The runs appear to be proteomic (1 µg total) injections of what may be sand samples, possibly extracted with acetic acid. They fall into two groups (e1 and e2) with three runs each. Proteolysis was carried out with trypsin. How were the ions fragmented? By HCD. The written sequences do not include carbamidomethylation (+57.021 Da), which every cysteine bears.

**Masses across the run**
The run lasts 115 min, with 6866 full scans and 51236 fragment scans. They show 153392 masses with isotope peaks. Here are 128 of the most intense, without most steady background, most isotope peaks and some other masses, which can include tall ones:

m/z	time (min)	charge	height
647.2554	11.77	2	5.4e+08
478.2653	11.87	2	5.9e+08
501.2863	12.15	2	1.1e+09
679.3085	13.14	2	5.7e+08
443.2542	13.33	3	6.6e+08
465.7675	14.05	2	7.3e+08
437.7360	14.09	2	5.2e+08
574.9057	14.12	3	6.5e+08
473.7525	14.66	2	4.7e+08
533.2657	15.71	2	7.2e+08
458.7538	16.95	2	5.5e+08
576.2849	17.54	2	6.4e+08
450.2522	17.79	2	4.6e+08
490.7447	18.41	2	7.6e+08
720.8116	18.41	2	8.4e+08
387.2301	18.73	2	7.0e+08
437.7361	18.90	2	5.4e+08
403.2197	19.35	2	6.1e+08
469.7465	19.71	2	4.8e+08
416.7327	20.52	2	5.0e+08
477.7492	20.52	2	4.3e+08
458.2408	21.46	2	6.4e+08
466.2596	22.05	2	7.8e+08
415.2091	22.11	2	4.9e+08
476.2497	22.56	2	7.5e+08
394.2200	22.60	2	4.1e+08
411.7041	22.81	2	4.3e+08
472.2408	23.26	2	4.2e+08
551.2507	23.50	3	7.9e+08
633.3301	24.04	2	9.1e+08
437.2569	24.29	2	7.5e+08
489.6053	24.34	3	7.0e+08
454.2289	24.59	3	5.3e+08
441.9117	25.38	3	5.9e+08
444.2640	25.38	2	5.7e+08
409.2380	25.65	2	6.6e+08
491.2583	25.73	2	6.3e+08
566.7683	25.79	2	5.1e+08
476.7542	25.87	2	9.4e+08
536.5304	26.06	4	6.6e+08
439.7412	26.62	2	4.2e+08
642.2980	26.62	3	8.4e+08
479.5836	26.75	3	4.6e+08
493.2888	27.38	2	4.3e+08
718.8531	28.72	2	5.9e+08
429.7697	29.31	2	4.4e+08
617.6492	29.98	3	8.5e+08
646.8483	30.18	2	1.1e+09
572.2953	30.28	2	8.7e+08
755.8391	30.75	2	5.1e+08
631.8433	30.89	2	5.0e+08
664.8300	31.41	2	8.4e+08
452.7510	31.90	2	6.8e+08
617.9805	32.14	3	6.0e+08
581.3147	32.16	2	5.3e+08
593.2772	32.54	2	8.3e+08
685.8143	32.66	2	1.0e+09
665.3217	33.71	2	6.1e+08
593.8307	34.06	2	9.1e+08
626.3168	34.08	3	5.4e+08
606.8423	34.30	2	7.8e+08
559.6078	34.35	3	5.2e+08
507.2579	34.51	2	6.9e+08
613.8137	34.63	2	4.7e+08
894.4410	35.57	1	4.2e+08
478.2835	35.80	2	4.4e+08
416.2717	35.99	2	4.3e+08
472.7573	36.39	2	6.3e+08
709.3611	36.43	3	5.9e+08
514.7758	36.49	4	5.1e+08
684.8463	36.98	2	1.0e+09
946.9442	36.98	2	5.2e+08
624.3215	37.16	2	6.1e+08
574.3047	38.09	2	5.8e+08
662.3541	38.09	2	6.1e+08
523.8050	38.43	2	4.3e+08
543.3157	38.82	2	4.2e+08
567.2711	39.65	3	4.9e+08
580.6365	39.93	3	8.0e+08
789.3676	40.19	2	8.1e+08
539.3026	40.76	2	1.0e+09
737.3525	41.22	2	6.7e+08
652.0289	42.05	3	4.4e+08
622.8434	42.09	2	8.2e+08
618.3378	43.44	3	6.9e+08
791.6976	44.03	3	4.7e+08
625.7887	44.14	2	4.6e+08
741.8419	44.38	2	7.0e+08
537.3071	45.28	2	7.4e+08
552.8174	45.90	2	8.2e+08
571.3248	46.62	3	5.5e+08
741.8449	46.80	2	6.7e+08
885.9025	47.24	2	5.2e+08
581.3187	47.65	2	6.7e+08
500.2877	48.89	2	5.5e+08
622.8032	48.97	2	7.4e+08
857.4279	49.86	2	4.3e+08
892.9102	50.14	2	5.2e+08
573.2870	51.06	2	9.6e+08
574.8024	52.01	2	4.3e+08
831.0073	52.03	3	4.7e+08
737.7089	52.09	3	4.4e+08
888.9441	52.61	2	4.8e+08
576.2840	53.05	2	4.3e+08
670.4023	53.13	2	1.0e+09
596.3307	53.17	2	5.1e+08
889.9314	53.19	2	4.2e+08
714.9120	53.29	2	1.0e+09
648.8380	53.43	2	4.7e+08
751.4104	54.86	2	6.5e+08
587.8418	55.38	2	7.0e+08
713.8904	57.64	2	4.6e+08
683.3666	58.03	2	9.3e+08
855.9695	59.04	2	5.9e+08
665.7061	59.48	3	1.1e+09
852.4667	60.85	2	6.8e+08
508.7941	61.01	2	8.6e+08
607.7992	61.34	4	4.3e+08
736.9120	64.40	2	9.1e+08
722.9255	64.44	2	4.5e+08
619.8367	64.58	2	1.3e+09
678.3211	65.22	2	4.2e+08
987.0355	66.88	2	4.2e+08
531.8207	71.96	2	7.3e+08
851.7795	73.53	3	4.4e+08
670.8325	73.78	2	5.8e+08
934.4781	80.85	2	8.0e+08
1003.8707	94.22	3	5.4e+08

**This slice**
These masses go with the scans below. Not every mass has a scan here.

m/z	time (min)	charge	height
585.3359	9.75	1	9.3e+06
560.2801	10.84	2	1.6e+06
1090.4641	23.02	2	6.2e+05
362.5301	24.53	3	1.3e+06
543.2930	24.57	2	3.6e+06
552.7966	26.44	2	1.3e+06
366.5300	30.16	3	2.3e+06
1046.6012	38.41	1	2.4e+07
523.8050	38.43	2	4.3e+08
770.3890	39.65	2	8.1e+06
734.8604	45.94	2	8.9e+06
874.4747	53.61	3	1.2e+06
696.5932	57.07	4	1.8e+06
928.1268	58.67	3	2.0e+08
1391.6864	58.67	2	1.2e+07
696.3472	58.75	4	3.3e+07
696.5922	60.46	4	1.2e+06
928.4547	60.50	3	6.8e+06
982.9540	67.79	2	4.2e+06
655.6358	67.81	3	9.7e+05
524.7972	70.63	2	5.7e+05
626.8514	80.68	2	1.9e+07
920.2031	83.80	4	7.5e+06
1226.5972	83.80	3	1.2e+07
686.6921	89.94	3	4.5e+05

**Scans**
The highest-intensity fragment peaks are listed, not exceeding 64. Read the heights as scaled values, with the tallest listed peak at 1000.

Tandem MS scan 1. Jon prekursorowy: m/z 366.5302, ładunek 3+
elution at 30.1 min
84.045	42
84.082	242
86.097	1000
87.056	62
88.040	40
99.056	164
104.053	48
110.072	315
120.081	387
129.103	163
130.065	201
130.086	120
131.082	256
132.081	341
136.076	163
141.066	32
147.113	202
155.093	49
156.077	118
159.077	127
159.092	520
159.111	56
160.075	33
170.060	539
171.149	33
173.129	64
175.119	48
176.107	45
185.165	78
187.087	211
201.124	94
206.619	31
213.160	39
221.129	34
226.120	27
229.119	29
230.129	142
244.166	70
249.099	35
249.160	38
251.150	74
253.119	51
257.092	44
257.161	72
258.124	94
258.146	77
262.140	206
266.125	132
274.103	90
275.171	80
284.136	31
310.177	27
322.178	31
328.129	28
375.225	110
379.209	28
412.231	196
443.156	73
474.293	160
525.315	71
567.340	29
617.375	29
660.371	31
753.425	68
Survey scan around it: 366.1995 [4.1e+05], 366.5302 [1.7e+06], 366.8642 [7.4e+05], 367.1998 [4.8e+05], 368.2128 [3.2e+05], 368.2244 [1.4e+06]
ID: WSADLIHQK (confident)
Ion assignments:
Imm-L/I 86.097
Imm-W 159.092
Imm-H 110.072
Imm-K-NH3 84.082
y1 147.113
y3 412.231
y1-H2O 129.103
y1-NH3 130.086
internal-SAD 274.103
y2 275.171
y2-NH3 258.146
y2-H2O 257.161
y4 525.315
y6 753.425
Imm-Q-NH3 84.045
Imm-D 88.040
y3 2+ 206.619
internal-IHQ 379.209

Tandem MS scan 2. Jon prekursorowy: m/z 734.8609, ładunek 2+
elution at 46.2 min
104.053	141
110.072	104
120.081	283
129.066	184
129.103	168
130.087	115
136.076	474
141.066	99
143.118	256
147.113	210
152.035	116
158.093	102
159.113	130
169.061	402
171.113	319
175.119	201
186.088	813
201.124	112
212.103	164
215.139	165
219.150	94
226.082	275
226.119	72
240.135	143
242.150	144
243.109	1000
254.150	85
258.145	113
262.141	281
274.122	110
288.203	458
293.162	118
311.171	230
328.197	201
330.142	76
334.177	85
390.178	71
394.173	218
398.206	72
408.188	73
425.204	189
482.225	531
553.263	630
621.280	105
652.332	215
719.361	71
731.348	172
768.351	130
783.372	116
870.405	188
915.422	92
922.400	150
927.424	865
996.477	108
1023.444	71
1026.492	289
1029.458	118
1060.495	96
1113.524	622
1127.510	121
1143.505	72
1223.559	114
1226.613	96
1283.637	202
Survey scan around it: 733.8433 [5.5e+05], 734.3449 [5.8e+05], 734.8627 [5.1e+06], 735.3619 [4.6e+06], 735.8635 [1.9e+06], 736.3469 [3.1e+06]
ID: GQGLSVGSMVAGYDK (confident)
Ion assignments:
b3 243.109
y9 927.424
b2 186.088
y5 553.263
y11 1113.524
y4 482.225
Imm-Y 136.076
b2-NH3 169.061
internal-GL 171.113
y10 1026.492
y2 262.141
b3-NH3 226.082
internal-GL-CO 143.118
y6 652.332
y1 147.113
y13 1283.637
y3 425.204
y8 870.405
internal-AG 129.066
y1-H2O 129.103
internal-GLS-H2O 240.135
Imm-M 104.053
y7 783.372
y1-NH3 130.087
internal-GLS 258.145
internal-LS 201.124
a2 158.093
y12 1226.613

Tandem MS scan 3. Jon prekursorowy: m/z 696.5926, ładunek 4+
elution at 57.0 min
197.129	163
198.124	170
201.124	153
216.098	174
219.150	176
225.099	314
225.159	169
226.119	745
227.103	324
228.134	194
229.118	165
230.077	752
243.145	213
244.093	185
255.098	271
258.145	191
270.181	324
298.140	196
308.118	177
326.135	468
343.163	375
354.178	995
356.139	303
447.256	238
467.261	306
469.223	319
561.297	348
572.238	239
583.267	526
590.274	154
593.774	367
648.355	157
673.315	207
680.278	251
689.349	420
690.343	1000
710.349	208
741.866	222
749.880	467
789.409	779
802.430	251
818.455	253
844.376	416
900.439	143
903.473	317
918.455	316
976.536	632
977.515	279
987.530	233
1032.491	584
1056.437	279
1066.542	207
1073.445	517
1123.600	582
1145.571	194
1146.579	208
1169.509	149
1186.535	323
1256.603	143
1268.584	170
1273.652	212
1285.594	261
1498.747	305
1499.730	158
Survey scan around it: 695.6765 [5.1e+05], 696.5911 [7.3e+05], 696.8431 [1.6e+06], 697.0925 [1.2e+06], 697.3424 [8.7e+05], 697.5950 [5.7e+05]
ID: HSMLNNFN(+0.98)NIVPQQLNEVENTAQK (possible); or HSMLNNFNN(+0.98)IVPQQLNEVENTAQK (possible)
The fragments leave the site open.
Ion assignments, assuming the first:
y6 690.343
internal-PQQ 354.178
y7 789.409
internal-N(+0.98)N 230.077
internal-PQ 226.119
y9 1032.491
b5 583.267
b9 1073.445
y13 2+ 749.880
b7 844.376
internal-N(+0.98)NI 343.163
b10 2+ 593.774
y5 561.297
b10 1186.535
b4 469.223
y8 918.455
b2 225.099
internal-PQQL 467.261
y13 1498.747
b3 356.139
b11 1285.594
b6-NH3 680.278
y4 447.256
y11 1273.652
internal-PQQLNE 710.349
y10 isotope 1146.579
y6-NH3 673.315
y10 1145.571
internal-LN 228.134
y2-NH3 258.145
internal-NE 244.093
internal-NT 216.098
internal-PQ-CO 198.124
b11-NH3 1268.584
internal-EV 229.118
internal-VP 197.129
internal-EV-CO 201.124
b10-NH3 1169.509
y11-NH3 1256.603
y8-H2O 900.439

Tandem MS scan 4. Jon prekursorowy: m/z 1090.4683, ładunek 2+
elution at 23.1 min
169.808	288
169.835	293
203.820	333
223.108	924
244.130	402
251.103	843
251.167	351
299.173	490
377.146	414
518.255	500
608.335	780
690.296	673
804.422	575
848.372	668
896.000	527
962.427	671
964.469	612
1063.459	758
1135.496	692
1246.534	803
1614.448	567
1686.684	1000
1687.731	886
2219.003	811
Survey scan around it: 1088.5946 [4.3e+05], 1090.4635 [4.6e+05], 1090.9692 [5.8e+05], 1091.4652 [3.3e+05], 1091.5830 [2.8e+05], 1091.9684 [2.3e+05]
ID: SYSGVYTCQATNSAGDNEQK (probable)
Ion assignments:
y15 1686.684
a2 223.108
b2 251.103
y10 1063.459
y6 690.296
y9 962.427
y8 848.372
y4 518.255
b4-H2O 377.146
internal-SGV 244.130

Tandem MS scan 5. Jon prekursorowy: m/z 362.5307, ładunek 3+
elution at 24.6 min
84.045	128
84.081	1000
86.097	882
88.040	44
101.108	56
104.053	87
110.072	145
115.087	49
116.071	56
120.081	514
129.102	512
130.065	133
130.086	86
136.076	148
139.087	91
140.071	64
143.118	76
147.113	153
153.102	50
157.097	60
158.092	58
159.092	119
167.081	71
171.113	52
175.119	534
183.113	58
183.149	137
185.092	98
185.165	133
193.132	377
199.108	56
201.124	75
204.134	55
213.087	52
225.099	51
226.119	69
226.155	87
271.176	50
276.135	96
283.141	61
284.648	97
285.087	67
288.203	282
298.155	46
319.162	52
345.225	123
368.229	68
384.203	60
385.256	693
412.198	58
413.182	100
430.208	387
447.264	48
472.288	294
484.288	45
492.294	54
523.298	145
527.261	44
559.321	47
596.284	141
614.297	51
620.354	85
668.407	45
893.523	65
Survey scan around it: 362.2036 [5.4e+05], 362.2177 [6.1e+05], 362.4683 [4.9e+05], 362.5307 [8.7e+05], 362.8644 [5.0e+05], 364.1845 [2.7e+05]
ID: KWDPSSPIR (confident)
Ion assignments:
Imm-K-NH3 84.081
Imm-L/I 86.097
y3 385.256
y1 175.119
b3 430.208
y3 2+ 193.132
y4 472.288
y2 288.203
b5-H2O 596.284
Imm-W 159.092
b3-NH3 413.182
internal-PS 185.092
internal-PS-H2O 167.081
y3-NH3 368.229
internal-PS-CO 157.097
b3-H2O 412.198
b2 2+ 158.092
a1 101.108
internal-DP 213.087
b5 614.297
y2-NH3 271.176
y5 559.321
b2-NH3 298.155
b4 527.261
Imm-D 88.040

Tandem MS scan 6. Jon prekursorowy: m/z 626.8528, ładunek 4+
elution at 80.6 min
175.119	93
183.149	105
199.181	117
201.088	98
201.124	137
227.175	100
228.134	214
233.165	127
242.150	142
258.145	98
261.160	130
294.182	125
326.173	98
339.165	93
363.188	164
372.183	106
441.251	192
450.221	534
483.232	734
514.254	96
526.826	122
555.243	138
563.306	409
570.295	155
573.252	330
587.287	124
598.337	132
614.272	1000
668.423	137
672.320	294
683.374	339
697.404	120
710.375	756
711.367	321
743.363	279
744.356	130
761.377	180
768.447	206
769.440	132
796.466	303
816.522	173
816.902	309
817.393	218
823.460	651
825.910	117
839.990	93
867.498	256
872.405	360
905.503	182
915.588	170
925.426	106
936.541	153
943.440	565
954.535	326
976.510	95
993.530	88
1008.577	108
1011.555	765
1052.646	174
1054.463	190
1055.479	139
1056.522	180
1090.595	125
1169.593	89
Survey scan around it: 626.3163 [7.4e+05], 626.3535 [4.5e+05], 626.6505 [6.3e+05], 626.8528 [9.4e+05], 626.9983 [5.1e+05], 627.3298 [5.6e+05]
ID: NRPDMPLDDIVALHVSLVSLAVK as its M+2 isotope (probable)
Ion assignments:
b5 614.272
b4 483.232
b9 1054.463
y10 1052.646
y8 816.522
y9 915.588
y18-NH3 2+ 936.541
y13 2+ 668.423
y10 2+ 526.826
internal-PLD 326.173
y16 2+ 839.990
b18 2+ 993.530

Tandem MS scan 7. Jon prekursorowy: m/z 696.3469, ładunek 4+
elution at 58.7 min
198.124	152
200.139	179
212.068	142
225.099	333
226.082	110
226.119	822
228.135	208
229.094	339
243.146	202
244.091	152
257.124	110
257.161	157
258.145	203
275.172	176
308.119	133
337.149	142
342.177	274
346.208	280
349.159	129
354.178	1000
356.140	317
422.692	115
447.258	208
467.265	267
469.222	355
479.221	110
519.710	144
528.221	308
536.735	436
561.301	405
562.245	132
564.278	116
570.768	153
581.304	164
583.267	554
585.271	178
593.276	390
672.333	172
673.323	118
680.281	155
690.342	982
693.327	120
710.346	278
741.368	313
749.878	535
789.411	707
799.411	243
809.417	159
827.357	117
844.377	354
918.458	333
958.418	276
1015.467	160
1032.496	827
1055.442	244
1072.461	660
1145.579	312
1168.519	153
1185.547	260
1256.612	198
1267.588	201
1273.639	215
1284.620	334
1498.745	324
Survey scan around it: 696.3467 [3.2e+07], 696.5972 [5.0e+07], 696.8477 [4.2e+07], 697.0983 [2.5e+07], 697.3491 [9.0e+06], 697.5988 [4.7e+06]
ID: HSMLNNFNNIVPQQLNEVENTAQK (confident)
Ion assignments:
internal-PQQ 354.178
y6 690.342
y9 1032.496
internal-PQ 226.119
y7 789.411
b9 1072.461
b5 583.267
y13 2+ 749.878
b9 2+ 536.735
y5 561.301
b10 2+ 593.276
b4 469.222
b7 844.377
internal-NN 229.094
b11 1284.620
y8 918.458
b2 225.099
y13 1498.745
b3 356.140
y13-NH3 2+ 741.368
y10 1145.579
b9-NH3 2+ 528.221
y3 346.208
internal-PQQLNE 710.346
b8 958.418
internal-LNN 342.177
b10 1185.547
b9-NH3 1055.442
y14 2+ 799.411
y11 1273.639
internal-LN 228.135
y4 447.258
y2-NH3 258.145
b11-NH3 1267.588
y11-NH3 1256.612
internal-LN-CO 200.139
y2 275.172
y6-H2O 672.333
internal-PQQLN 581.304
y9-NH3 1015.467
y2-H2O 257.161
b6-NH3 680.281
b10-NH3 1168.519
internal-NE 244.091
internal-PQ-CO 198.124
b6 2+ 349.159
b7-NH3 827.357
b7 2+ 422.692
internal-QQ 257.124
internal-NE-H2O 226.082

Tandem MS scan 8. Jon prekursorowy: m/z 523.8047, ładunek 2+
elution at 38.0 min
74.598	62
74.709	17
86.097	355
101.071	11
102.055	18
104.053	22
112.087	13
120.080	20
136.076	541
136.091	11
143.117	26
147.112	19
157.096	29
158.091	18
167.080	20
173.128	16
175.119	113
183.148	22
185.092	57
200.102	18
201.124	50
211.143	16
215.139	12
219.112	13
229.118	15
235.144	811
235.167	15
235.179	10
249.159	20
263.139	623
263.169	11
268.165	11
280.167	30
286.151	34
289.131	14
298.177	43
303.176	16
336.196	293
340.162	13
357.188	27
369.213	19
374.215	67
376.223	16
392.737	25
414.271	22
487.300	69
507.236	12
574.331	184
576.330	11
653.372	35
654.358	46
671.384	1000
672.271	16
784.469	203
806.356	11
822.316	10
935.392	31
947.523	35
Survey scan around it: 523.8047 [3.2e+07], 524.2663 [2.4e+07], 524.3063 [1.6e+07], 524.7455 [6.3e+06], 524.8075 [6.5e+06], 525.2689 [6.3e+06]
ID: VYLPSIAQR (confident)
Ion assignments:
y6 671.384
a2 235.144
b2 263.139
Imm-Y 136.076
Imm-L/I 86.097
y6 2+ 336.196
y7 784.469
y5 574.331
y1 175.119
y4 487.300
y3 374.215
internal-PS 185.092
internal-SI 201.124
y6-NH3 654.358
internal-LPS 298.177
y8 947.523
y6-H2O 653.372
y2-NH3 286.151
internal-LPS-H2O 280.167
internal-PS-CO 157.096
y3-NH3 357.188
y7 2+ 392.737
internal-LP-CO 183.148
internal-PS-H2O 167.080
internal-PSIA 369.213
y1-NH3 158.091
internal-AQ 200.102
y2 303.176
internal-SI-CO 173.128
internal-LP 211.143
b3 376.223
Imm-R-NH3 112.087
Imm-Q 101.071

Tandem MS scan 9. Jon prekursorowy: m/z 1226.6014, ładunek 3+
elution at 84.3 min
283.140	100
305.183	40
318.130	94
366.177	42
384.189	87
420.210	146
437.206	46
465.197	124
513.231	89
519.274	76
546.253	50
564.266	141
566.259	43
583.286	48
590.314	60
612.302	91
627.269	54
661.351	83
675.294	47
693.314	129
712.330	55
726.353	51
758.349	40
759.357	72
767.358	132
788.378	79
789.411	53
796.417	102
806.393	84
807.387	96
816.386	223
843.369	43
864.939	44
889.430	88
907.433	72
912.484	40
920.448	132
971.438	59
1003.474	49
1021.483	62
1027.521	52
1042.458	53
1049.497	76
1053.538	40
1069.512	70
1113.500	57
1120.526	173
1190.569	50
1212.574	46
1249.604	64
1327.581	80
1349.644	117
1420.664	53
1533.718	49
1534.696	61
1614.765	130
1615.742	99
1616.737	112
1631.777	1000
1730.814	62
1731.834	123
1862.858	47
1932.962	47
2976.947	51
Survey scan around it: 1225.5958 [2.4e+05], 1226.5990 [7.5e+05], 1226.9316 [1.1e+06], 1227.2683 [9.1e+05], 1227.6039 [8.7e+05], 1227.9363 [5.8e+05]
ID: TTDFVELTNPATNEVIAMVPNATQAEMQAAVDSAK (confident)
Ion assignments:
y16 1631.777
y16 2+ 816.386
y11 1120.526
y4 420.210
b5 564.266
y9 920.448
b15-H2O 1614.765
b6 693.314
b4 465.197
y13 1349.644
b15-NH3 isotope 1616.737
internal-NPA 283.140
b15-NH3 1615.742
y16-H2O 2+ 807.387
b3 318.130
internal-PATNEV 612.302
internal-PATNE 513.231
b8-H2O 889.430
internal-TNPA 384.189
b7 806.393
y7 661.351
b7-H2O 788.378
y5 519.274
y10 1049.497
b8 907.433
y15-NH3 2+ 759.357
b9 1021.483
y17 1730.814
y15 1534.696
y6 590.314
y14 1420.664
y8 789.411
b5-H2O 546.253
b14 1533.718
b9-H2O 1003.474
internal-PNATQA 583.286
b6-H2O 675.294
a4 437.206
y3 305.183

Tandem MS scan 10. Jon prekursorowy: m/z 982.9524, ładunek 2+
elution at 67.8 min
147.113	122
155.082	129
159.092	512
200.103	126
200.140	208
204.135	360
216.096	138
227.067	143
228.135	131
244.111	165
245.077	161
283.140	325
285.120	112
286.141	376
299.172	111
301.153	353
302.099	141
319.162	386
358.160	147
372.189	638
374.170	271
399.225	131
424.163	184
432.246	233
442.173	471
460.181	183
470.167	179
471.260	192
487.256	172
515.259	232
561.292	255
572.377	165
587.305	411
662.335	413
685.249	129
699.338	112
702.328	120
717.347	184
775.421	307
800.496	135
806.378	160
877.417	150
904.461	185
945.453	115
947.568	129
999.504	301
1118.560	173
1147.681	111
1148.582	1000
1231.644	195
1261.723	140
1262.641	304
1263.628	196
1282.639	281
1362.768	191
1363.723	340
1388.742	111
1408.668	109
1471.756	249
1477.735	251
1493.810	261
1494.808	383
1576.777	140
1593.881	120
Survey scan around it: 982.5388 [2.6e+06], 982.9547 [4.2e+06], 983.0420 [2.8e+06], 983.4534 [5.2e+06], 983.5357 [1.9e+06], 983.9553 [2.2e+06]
ID: EDGWNTNPFELTEIDGK (confident)
Ion assignments:
y10 1148.582
Imm-W 159.092
y6 662.335
y3 319.162
internal-IDG 286.141
y2 204.135
y3-H2O 301.153
y7 775.421
internal-PFE 374.170
y5 561.292
y4 432.246
y8 904.461
internal-PFELTE 717.347
b4-H2O 470.167
internal-PFEL 487.256
b2 245.077
internal-EID 358.160
b2-H2O 227.067
b3 302.099
y1 147.113
Probably co-isolated: NIYDAGVIQLAGSFPGEGR, 2+, precursor 982.50. Ions: b2 228.135, y5 515.259, y8 806.378, y9 877.417, y11 1118.560, y12 1231.644

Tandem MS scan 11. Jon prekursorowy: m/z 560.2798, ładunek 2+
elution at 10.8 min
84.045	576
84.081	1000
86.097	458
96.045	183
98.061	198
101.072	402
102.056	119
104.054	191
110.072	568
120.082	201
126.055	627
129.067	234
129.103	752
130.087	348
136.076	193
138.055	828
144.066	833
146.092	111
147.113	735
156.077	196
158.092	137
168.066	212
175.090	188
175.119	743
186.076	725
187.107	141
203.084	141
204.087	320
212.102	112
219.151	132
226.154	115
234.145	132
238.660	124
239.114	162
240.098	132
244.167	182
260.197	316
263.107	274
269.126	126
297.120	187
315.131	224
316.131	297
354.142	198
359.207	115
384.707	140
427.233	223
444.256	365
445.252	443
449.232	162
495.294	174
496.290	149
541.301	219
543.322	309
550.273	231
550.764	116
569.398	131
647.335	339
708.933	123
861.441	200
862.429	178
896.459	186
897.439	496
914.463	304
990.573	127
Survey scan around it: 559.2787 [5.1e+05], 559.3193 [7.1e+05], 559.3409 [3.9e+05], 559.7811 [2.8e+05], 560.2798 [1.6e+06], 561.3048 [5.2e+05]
ID: unknown

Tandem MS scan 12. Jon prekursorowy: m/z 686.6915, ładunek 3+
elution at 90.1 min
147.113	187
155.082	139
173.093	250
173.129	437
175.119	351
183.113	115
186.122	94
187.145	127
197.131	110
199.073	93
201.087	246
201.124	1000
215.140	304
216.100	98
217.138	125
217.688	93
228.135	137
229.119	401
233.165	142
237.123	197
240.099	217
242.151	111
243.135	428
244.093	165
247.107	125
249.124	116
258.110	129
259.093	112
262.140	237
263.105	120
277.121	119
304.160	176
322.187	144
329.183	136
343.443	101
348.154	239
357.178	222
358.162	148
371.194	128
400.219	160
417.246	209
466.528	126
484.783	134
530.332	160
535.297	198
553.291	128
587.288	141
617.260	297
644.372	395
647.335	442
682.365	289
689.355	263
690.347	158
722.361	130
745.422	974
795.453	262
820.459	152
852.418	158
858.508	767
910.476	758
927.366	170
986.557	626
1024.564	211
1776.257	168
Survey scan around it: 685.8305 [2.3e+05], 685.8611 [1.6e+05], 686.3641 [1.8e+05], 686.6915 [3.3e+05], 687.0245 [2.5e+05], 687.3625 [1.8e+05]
ID: DLEQMLENVQLTNILER (confident)
Ion assignments:
a2 201.124
y6 745.422
y7 858.508
y8 986.557
b2 229.119
y5 644.372
y1 175.119
b5 617.260
internal-LEN 357.178
y3 417.246
y2 304.160
y3-NH3 400.219
y4 530.332
b3 358.162
internal-LTN 329.183
y8-H2O 2+ 484.783
internal-LEQ 371.194

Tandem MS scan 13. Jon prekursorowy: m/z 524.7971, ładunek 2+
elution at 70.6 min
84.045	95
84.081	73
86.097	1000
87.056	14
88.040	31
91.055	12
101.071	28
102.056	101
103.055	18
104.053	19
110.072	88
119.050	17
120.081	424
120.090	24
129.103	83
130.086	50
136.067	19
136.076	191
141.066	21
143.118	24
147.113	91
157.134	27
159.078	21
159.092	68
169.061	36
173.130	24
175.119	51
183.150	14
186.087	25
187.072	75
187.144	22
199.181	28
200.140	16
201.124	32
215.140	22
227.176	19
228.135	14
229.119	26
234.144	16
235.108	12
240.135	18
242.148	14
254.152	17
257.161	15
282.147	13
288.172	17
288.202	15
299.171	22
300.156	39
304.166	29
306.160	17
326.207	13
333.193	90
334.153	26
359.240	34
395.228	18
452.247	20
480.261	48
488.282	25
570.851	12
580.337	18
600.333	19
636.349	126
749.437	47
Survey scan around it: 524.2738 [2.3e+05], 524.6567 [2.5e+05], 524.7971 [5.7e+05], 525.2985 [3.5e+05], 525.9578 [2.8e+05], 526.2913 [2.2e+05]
ID: EGLLGVFWK (confident)
Ion assignments:
Imm-L/I 86.097
Imm-F 120.081
y5 636.349
a1 102.056
Imm-E-H2O 84.045
y1 147.113
y2 333.193
y1-H2O 129.103
b2 187.072
Imm-K-NH3 84.081
Imm-W 159.092
y1-NH3 130.086
y3 480.261
y6 749.437
b3 300.156
b2-H2O 169.061
internal-GVF 304.166
internal-LL-CO 199.181
internal-FW 334.153
a2 159.078
b5-H2O 452.247
internal-LL 227.176
b4-H2O 395.228
internal-FW-CO 306.160
b3-H2O 282.147

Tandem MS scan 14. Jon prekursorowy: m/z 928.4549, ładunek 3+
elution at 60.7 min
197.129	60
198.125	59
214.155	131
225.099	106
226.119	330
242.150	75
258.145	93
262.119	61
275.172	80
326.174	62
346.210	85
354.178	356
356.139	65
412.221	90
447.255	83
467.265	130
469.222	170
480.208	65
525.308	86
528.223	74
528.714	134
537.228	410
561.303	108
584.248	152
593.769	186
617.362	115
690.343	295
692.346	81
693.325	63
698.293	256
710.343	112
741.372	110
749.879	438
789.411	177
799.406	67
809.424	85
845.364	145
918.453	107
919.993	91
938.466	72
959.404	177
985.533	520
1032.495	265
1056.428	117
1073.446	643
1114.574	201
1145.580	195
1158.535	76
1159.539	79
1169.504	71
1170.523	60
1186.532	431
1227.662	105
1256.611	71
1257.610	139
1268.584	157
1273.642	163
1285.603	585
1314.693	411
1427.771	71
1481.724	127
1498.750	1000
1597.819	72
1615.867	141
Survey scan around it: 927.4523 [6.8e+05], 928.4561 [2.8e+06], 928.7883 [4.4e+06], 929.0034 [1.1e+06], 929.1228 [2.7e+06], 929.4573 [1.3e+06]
Relative to scan 7, the neutral mass is about 0.98 Da heavier. Shared peaks include that scan's y7, y8, y9, y10, y11, y13, y13 2+ and y14 2+. Moved by the same mass, divided by the ion's charge: scan 7's b5 to 584.248, b7 to 845.364, b8 to 959.404, b9 to 1073.446, b9 2+ to 537.228.
ID: HSMLN(+0.98)NFNNIVPQQLNEVENTAQK (probable); or HSMLNN(+0.98)FNNIVPQQLNEVENTAQK (unlikely)
The fragments leave the site open.
Ion assignments, assuming the first:
y13 1498.750
b9 1073.446
b11 1285.603
y13 2+ 749.879
b10 1186.532
b9 2+ 537.228
internal-PQQ 354.178
internal-PQ 226.119
y6 690.343
y9 1032.495
b6 698.293
y10 1145.580
b10 2+ 593.769
b8 959.404
y7 789.411
b4 469.222
y11 1273.642
b11-NH3 1268.584
b5 584.248
b7 845.364
a11 1257.610
b9-NH3 2+ 528.714
internal-QL-CO 214.155
internal-PQQL 467.265
y13-NH3 1481.724
b9-NH3 1056.428
internal-PQQLNE 710.343
y13-NH3 2+ 741.372
y5 561.303
y8 918.453
b2 225.099
y2-NH3 258.145
y3 346.210
y4 447.255
y12-H2O 2+ 692.346
y2 275.172
a10 isotope 1159.539
a10 1158.535
internal-QL 242.150
b9-H2O 2+ 528.223
y14 1597.819
y11-NH3 1256.611
b10-NH3 1169.504
y14 2+ 799.406
b3 356.139
b8 2+ 480.208
internal-NF 262.119
internal-VP 197.129
internal-PQ-CO 198.125

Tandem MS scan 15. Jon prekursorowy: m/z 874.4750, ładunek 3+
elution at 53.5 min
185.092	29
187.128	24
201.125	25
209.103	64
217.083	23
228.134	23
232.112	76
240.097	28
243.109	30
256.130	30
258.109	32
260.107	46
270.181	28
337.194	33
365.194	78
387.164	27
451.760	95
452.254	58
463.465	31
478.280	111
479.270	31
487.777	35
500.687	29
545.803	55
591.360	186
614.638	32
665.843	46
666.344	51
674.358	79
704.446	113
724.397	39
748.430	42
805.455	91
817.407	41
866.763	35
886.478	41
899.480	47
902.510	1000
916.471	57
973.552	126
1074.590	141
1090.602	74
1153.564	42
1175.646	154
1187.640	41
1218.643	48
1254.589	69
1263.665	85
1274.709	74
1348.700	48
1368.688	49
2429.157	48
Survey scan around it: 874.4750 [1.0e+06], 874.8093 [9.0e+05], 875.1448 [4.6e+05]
ID: AHGVLIINSNAQEVTTAPGPSLIYR (confident)
Ion assignments:
y8 902.510
b6 591.360
y11 1175.646
y10 1074.590
y9 973.552
b7 704.446
b5 478.280
y8 2+ 451.760
y7 805.455
b13 2+ 674.358
b4 365.194
b11 1090.602
y12 1274.709
b2 209.103
internal-PGPSL 452.254
b11 2+ 545.803
b13-NH3 2+ isotope 666.344
b12 1218.643
b13-NH3 2+ 665.843
y6 748.430
internal-QE 258.109
internal-PS 185.092
internal-QE-H2O 240.097
internal-GVL 270.181
internal-NSNA 387.164
internal-VT 201.125
internal-IN 228.134

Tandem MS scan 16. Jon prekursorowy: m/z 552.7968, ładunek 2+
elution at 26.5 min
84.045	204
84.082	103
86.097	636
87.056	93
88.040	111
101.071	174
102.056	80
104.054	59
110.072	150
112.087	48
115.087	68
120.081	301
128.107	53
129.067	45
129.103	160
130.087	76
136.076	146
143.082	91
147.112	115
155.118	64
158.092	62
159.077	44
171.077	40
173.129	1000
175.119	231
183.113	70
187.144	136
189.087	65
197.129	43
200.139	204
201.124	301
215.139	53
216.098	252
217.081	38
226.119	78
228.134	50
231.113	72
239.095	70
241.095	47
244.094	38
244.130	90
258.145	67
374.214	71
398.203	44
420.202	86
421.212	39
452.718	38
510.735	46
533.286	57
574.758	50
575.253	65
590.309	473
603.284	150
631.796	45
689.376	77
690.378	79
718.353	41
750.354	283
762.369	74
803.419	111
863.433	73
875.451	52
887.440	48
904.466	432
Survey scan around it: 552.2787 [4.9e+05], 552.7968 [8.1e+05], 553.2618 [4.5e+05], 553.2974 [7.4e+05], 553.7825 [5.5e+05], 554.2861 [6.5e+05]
ID: TVTNVGLMNR (confident)
Ion assignments:
a2 173.129
Imm-L/I 86.097
y5 590.309
y8 904.466
b2 201.124
internal-TN 216.098
y1 175.119
y7 803.419
Imm-N 87.056
y3 420.202
y6 689.376
b2-H2O 183.113
y1-NH3 158.092
Imm-M 104.054
y4 533.286
y8-NH3 887.440
Imm-R-NH3 112.087
b4-H2O 398.203

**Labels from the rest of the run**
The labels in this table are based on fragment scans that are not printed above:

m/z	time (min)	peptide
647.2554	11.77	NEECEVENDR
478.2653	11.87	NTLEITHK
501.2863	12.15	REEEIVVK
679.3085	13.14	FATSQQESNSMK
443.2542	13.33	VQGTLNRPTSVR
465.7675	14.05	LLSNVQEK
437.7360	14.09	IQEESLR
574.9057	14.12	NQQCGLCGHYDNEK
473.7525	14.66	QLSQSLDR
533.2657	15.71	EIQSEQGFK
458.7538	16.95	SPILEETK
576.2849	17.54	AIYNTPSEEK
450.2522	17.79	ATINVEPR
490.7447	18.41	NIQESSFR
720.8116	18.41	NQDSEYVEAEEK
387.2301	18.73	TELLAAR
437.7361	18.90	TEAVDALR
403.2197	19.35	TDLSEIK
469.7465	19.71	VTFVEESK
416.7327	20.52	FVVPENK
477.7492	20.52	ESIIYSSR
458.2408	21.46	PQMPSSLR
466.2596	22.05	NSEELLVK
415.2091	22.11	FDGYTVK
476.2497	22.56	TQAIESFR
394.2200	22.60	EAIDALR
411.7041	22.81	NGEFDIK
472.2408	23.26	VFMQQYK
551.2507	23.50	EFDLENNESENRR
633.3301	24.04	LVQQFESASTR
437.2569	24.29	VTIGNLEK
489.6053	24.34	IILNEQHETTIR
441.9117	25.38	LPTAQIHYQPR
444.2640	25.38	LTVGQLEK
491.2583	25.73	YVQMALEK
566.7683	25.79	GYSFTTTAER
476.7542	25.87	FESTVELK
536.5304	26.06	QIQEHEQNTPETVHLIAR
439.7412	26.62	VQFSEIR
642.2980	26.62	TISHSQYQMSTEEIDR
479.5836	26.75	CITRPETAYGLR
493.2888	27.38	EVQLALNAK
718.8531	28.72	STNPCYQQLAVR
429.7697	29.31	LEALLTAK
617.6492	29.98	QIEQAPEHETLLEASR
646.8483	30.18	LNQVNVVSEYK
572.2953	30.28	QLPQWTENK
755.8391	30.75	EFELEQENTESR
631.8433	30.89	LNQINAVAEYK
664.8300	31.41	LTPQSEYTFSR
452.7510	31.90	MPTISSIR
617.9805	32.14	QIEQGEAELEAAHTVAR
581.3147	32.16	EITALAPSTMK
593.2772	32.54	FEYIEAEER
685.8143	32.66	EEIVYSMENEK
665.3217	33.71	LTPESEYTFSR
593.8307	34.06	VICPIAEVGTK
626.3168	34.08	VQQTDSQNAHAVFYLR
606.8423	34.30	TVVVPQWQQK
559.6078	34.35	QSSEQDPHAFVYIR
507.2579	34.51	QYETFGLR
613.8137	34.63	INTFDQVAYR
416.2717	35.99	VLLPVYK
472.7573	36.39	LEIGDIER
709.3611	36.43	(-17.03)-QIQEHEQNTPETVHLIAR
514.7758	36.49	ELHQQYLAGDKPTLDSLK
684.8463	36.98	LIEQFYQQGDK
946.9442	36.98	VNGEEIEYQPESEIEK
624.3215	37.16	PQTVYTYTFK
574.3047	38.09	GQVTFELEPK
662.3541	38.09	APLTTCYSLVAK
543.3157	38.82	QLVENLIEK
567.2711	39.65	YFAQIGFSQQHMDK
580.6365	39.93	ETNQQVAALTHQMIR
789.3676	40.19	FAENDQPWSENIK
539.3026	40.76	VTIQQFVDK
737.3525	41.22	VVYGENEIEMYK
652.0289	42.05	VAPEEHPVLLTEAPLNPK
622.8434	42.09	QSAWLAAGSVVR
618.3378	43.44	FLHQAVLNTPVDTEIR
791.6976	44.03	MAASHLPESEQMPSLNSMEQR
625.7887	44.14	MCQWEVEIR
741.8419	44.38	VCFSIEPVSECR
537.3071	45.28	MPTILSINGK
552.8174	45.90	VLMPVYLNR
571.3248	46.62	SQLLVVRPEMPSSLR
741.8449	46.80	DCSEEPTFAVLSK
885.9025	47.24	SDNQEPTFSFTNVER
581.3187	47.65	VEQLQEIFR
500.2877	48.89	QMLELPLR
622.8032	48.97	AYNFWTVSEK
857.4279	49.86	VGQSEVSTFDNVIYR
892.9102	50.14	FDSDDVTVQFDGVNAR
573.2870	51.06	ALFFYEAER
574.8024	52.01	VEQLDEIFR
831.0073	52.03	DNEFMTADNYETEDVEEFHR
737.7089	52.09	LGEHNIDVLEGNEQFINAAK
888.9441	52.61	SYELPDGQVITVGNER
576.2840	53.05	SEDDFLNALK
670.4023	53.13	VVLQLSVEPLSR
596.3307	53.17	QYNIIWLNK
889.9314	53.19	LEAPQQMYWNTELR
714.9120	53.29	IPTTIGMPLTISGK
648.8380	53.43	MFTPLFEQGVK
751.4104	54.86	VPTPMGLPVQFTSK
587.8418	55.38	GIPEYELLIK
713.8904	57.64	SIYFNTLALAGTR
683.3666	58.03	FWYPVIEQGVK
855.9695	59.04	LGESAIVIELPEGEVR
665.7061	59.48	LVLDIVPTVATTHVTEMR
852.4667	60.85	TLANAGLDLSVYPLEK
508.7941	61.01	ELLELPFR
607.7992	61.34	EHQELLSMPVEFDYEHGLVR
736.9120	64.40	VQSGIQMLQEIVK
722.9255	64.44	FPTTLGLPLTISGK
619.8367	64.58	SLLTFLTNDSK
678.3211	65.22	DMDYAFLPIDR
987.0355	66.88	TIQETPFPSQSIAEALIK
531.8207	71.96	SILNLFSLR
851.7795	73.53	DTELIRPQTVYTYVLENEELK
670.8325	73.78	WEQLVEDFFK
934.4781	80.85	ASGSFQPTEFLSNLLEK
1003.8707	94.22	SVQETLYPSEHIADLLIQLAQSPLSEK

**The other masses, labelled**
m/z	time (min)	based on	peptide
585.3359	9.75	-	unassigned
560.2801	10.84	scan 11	unassigned
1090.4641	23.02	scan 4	SYSGVYTCQATNSAGDNEQK
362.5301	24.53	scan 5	KWDPSSPIR
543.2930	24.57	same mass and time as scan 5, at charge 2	KWDPSSPIR
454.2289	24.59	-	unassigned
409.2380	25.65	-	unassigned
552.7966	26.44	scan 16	TVTNVGLMNR
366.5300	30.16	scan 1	WSADLIHQK
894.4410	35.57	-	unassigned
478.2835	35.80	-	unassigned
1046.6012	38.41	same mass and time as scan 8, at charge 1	VYLPSIAQR
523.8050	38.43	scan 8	VYLPSIAQR
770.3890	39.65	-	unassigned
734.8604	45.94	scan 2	GQGLSVGSMVAGYDK
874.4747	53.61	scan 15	AHGVLIINSNAQEVTTAPGPSLIYR
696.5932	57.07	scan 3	HSMLNNFN(+0.98)NIVPQQLNEVENTAQK (site uncertain)
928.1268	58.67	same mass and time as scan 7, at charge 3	HSMLNNFNNIVPQQLNEVENTAQK
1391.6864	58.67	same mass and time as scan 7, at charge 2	HSMLNNFNNIVPQQLNEVENTAQK
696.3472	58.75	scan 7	HSMLNNFNNIVPQQLNEVENTAQK
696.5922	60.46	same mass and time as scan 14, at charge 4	HSMLN(+0.98)NFNNIVPQQLNEVENTAQK (site uncertain)
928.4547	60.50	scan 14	HSMLN(+0.98)NFNNIVPQQLNEVENTAQK (site uncertain)
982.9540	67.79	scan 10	EDGWNTNPFELTEIDGK
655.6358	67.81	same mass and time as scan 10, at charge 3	EDGWNTNPFELTEIDGK
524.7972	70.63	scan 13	EGLLGVFWK
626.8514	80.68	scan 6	NRPDMPLDDIVALHVSLVSLAVK as its M+2 isotope
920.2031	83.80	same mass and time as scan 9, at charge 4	TTDFVELTNPATNEVIAMVPNATQAEMQAAVDSAK
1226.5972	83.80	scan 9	TTDFVELTNPATNEVIAMVPNATQAEMQAAVDSAK
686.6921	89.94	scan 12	DLEQMLENVQLTNILER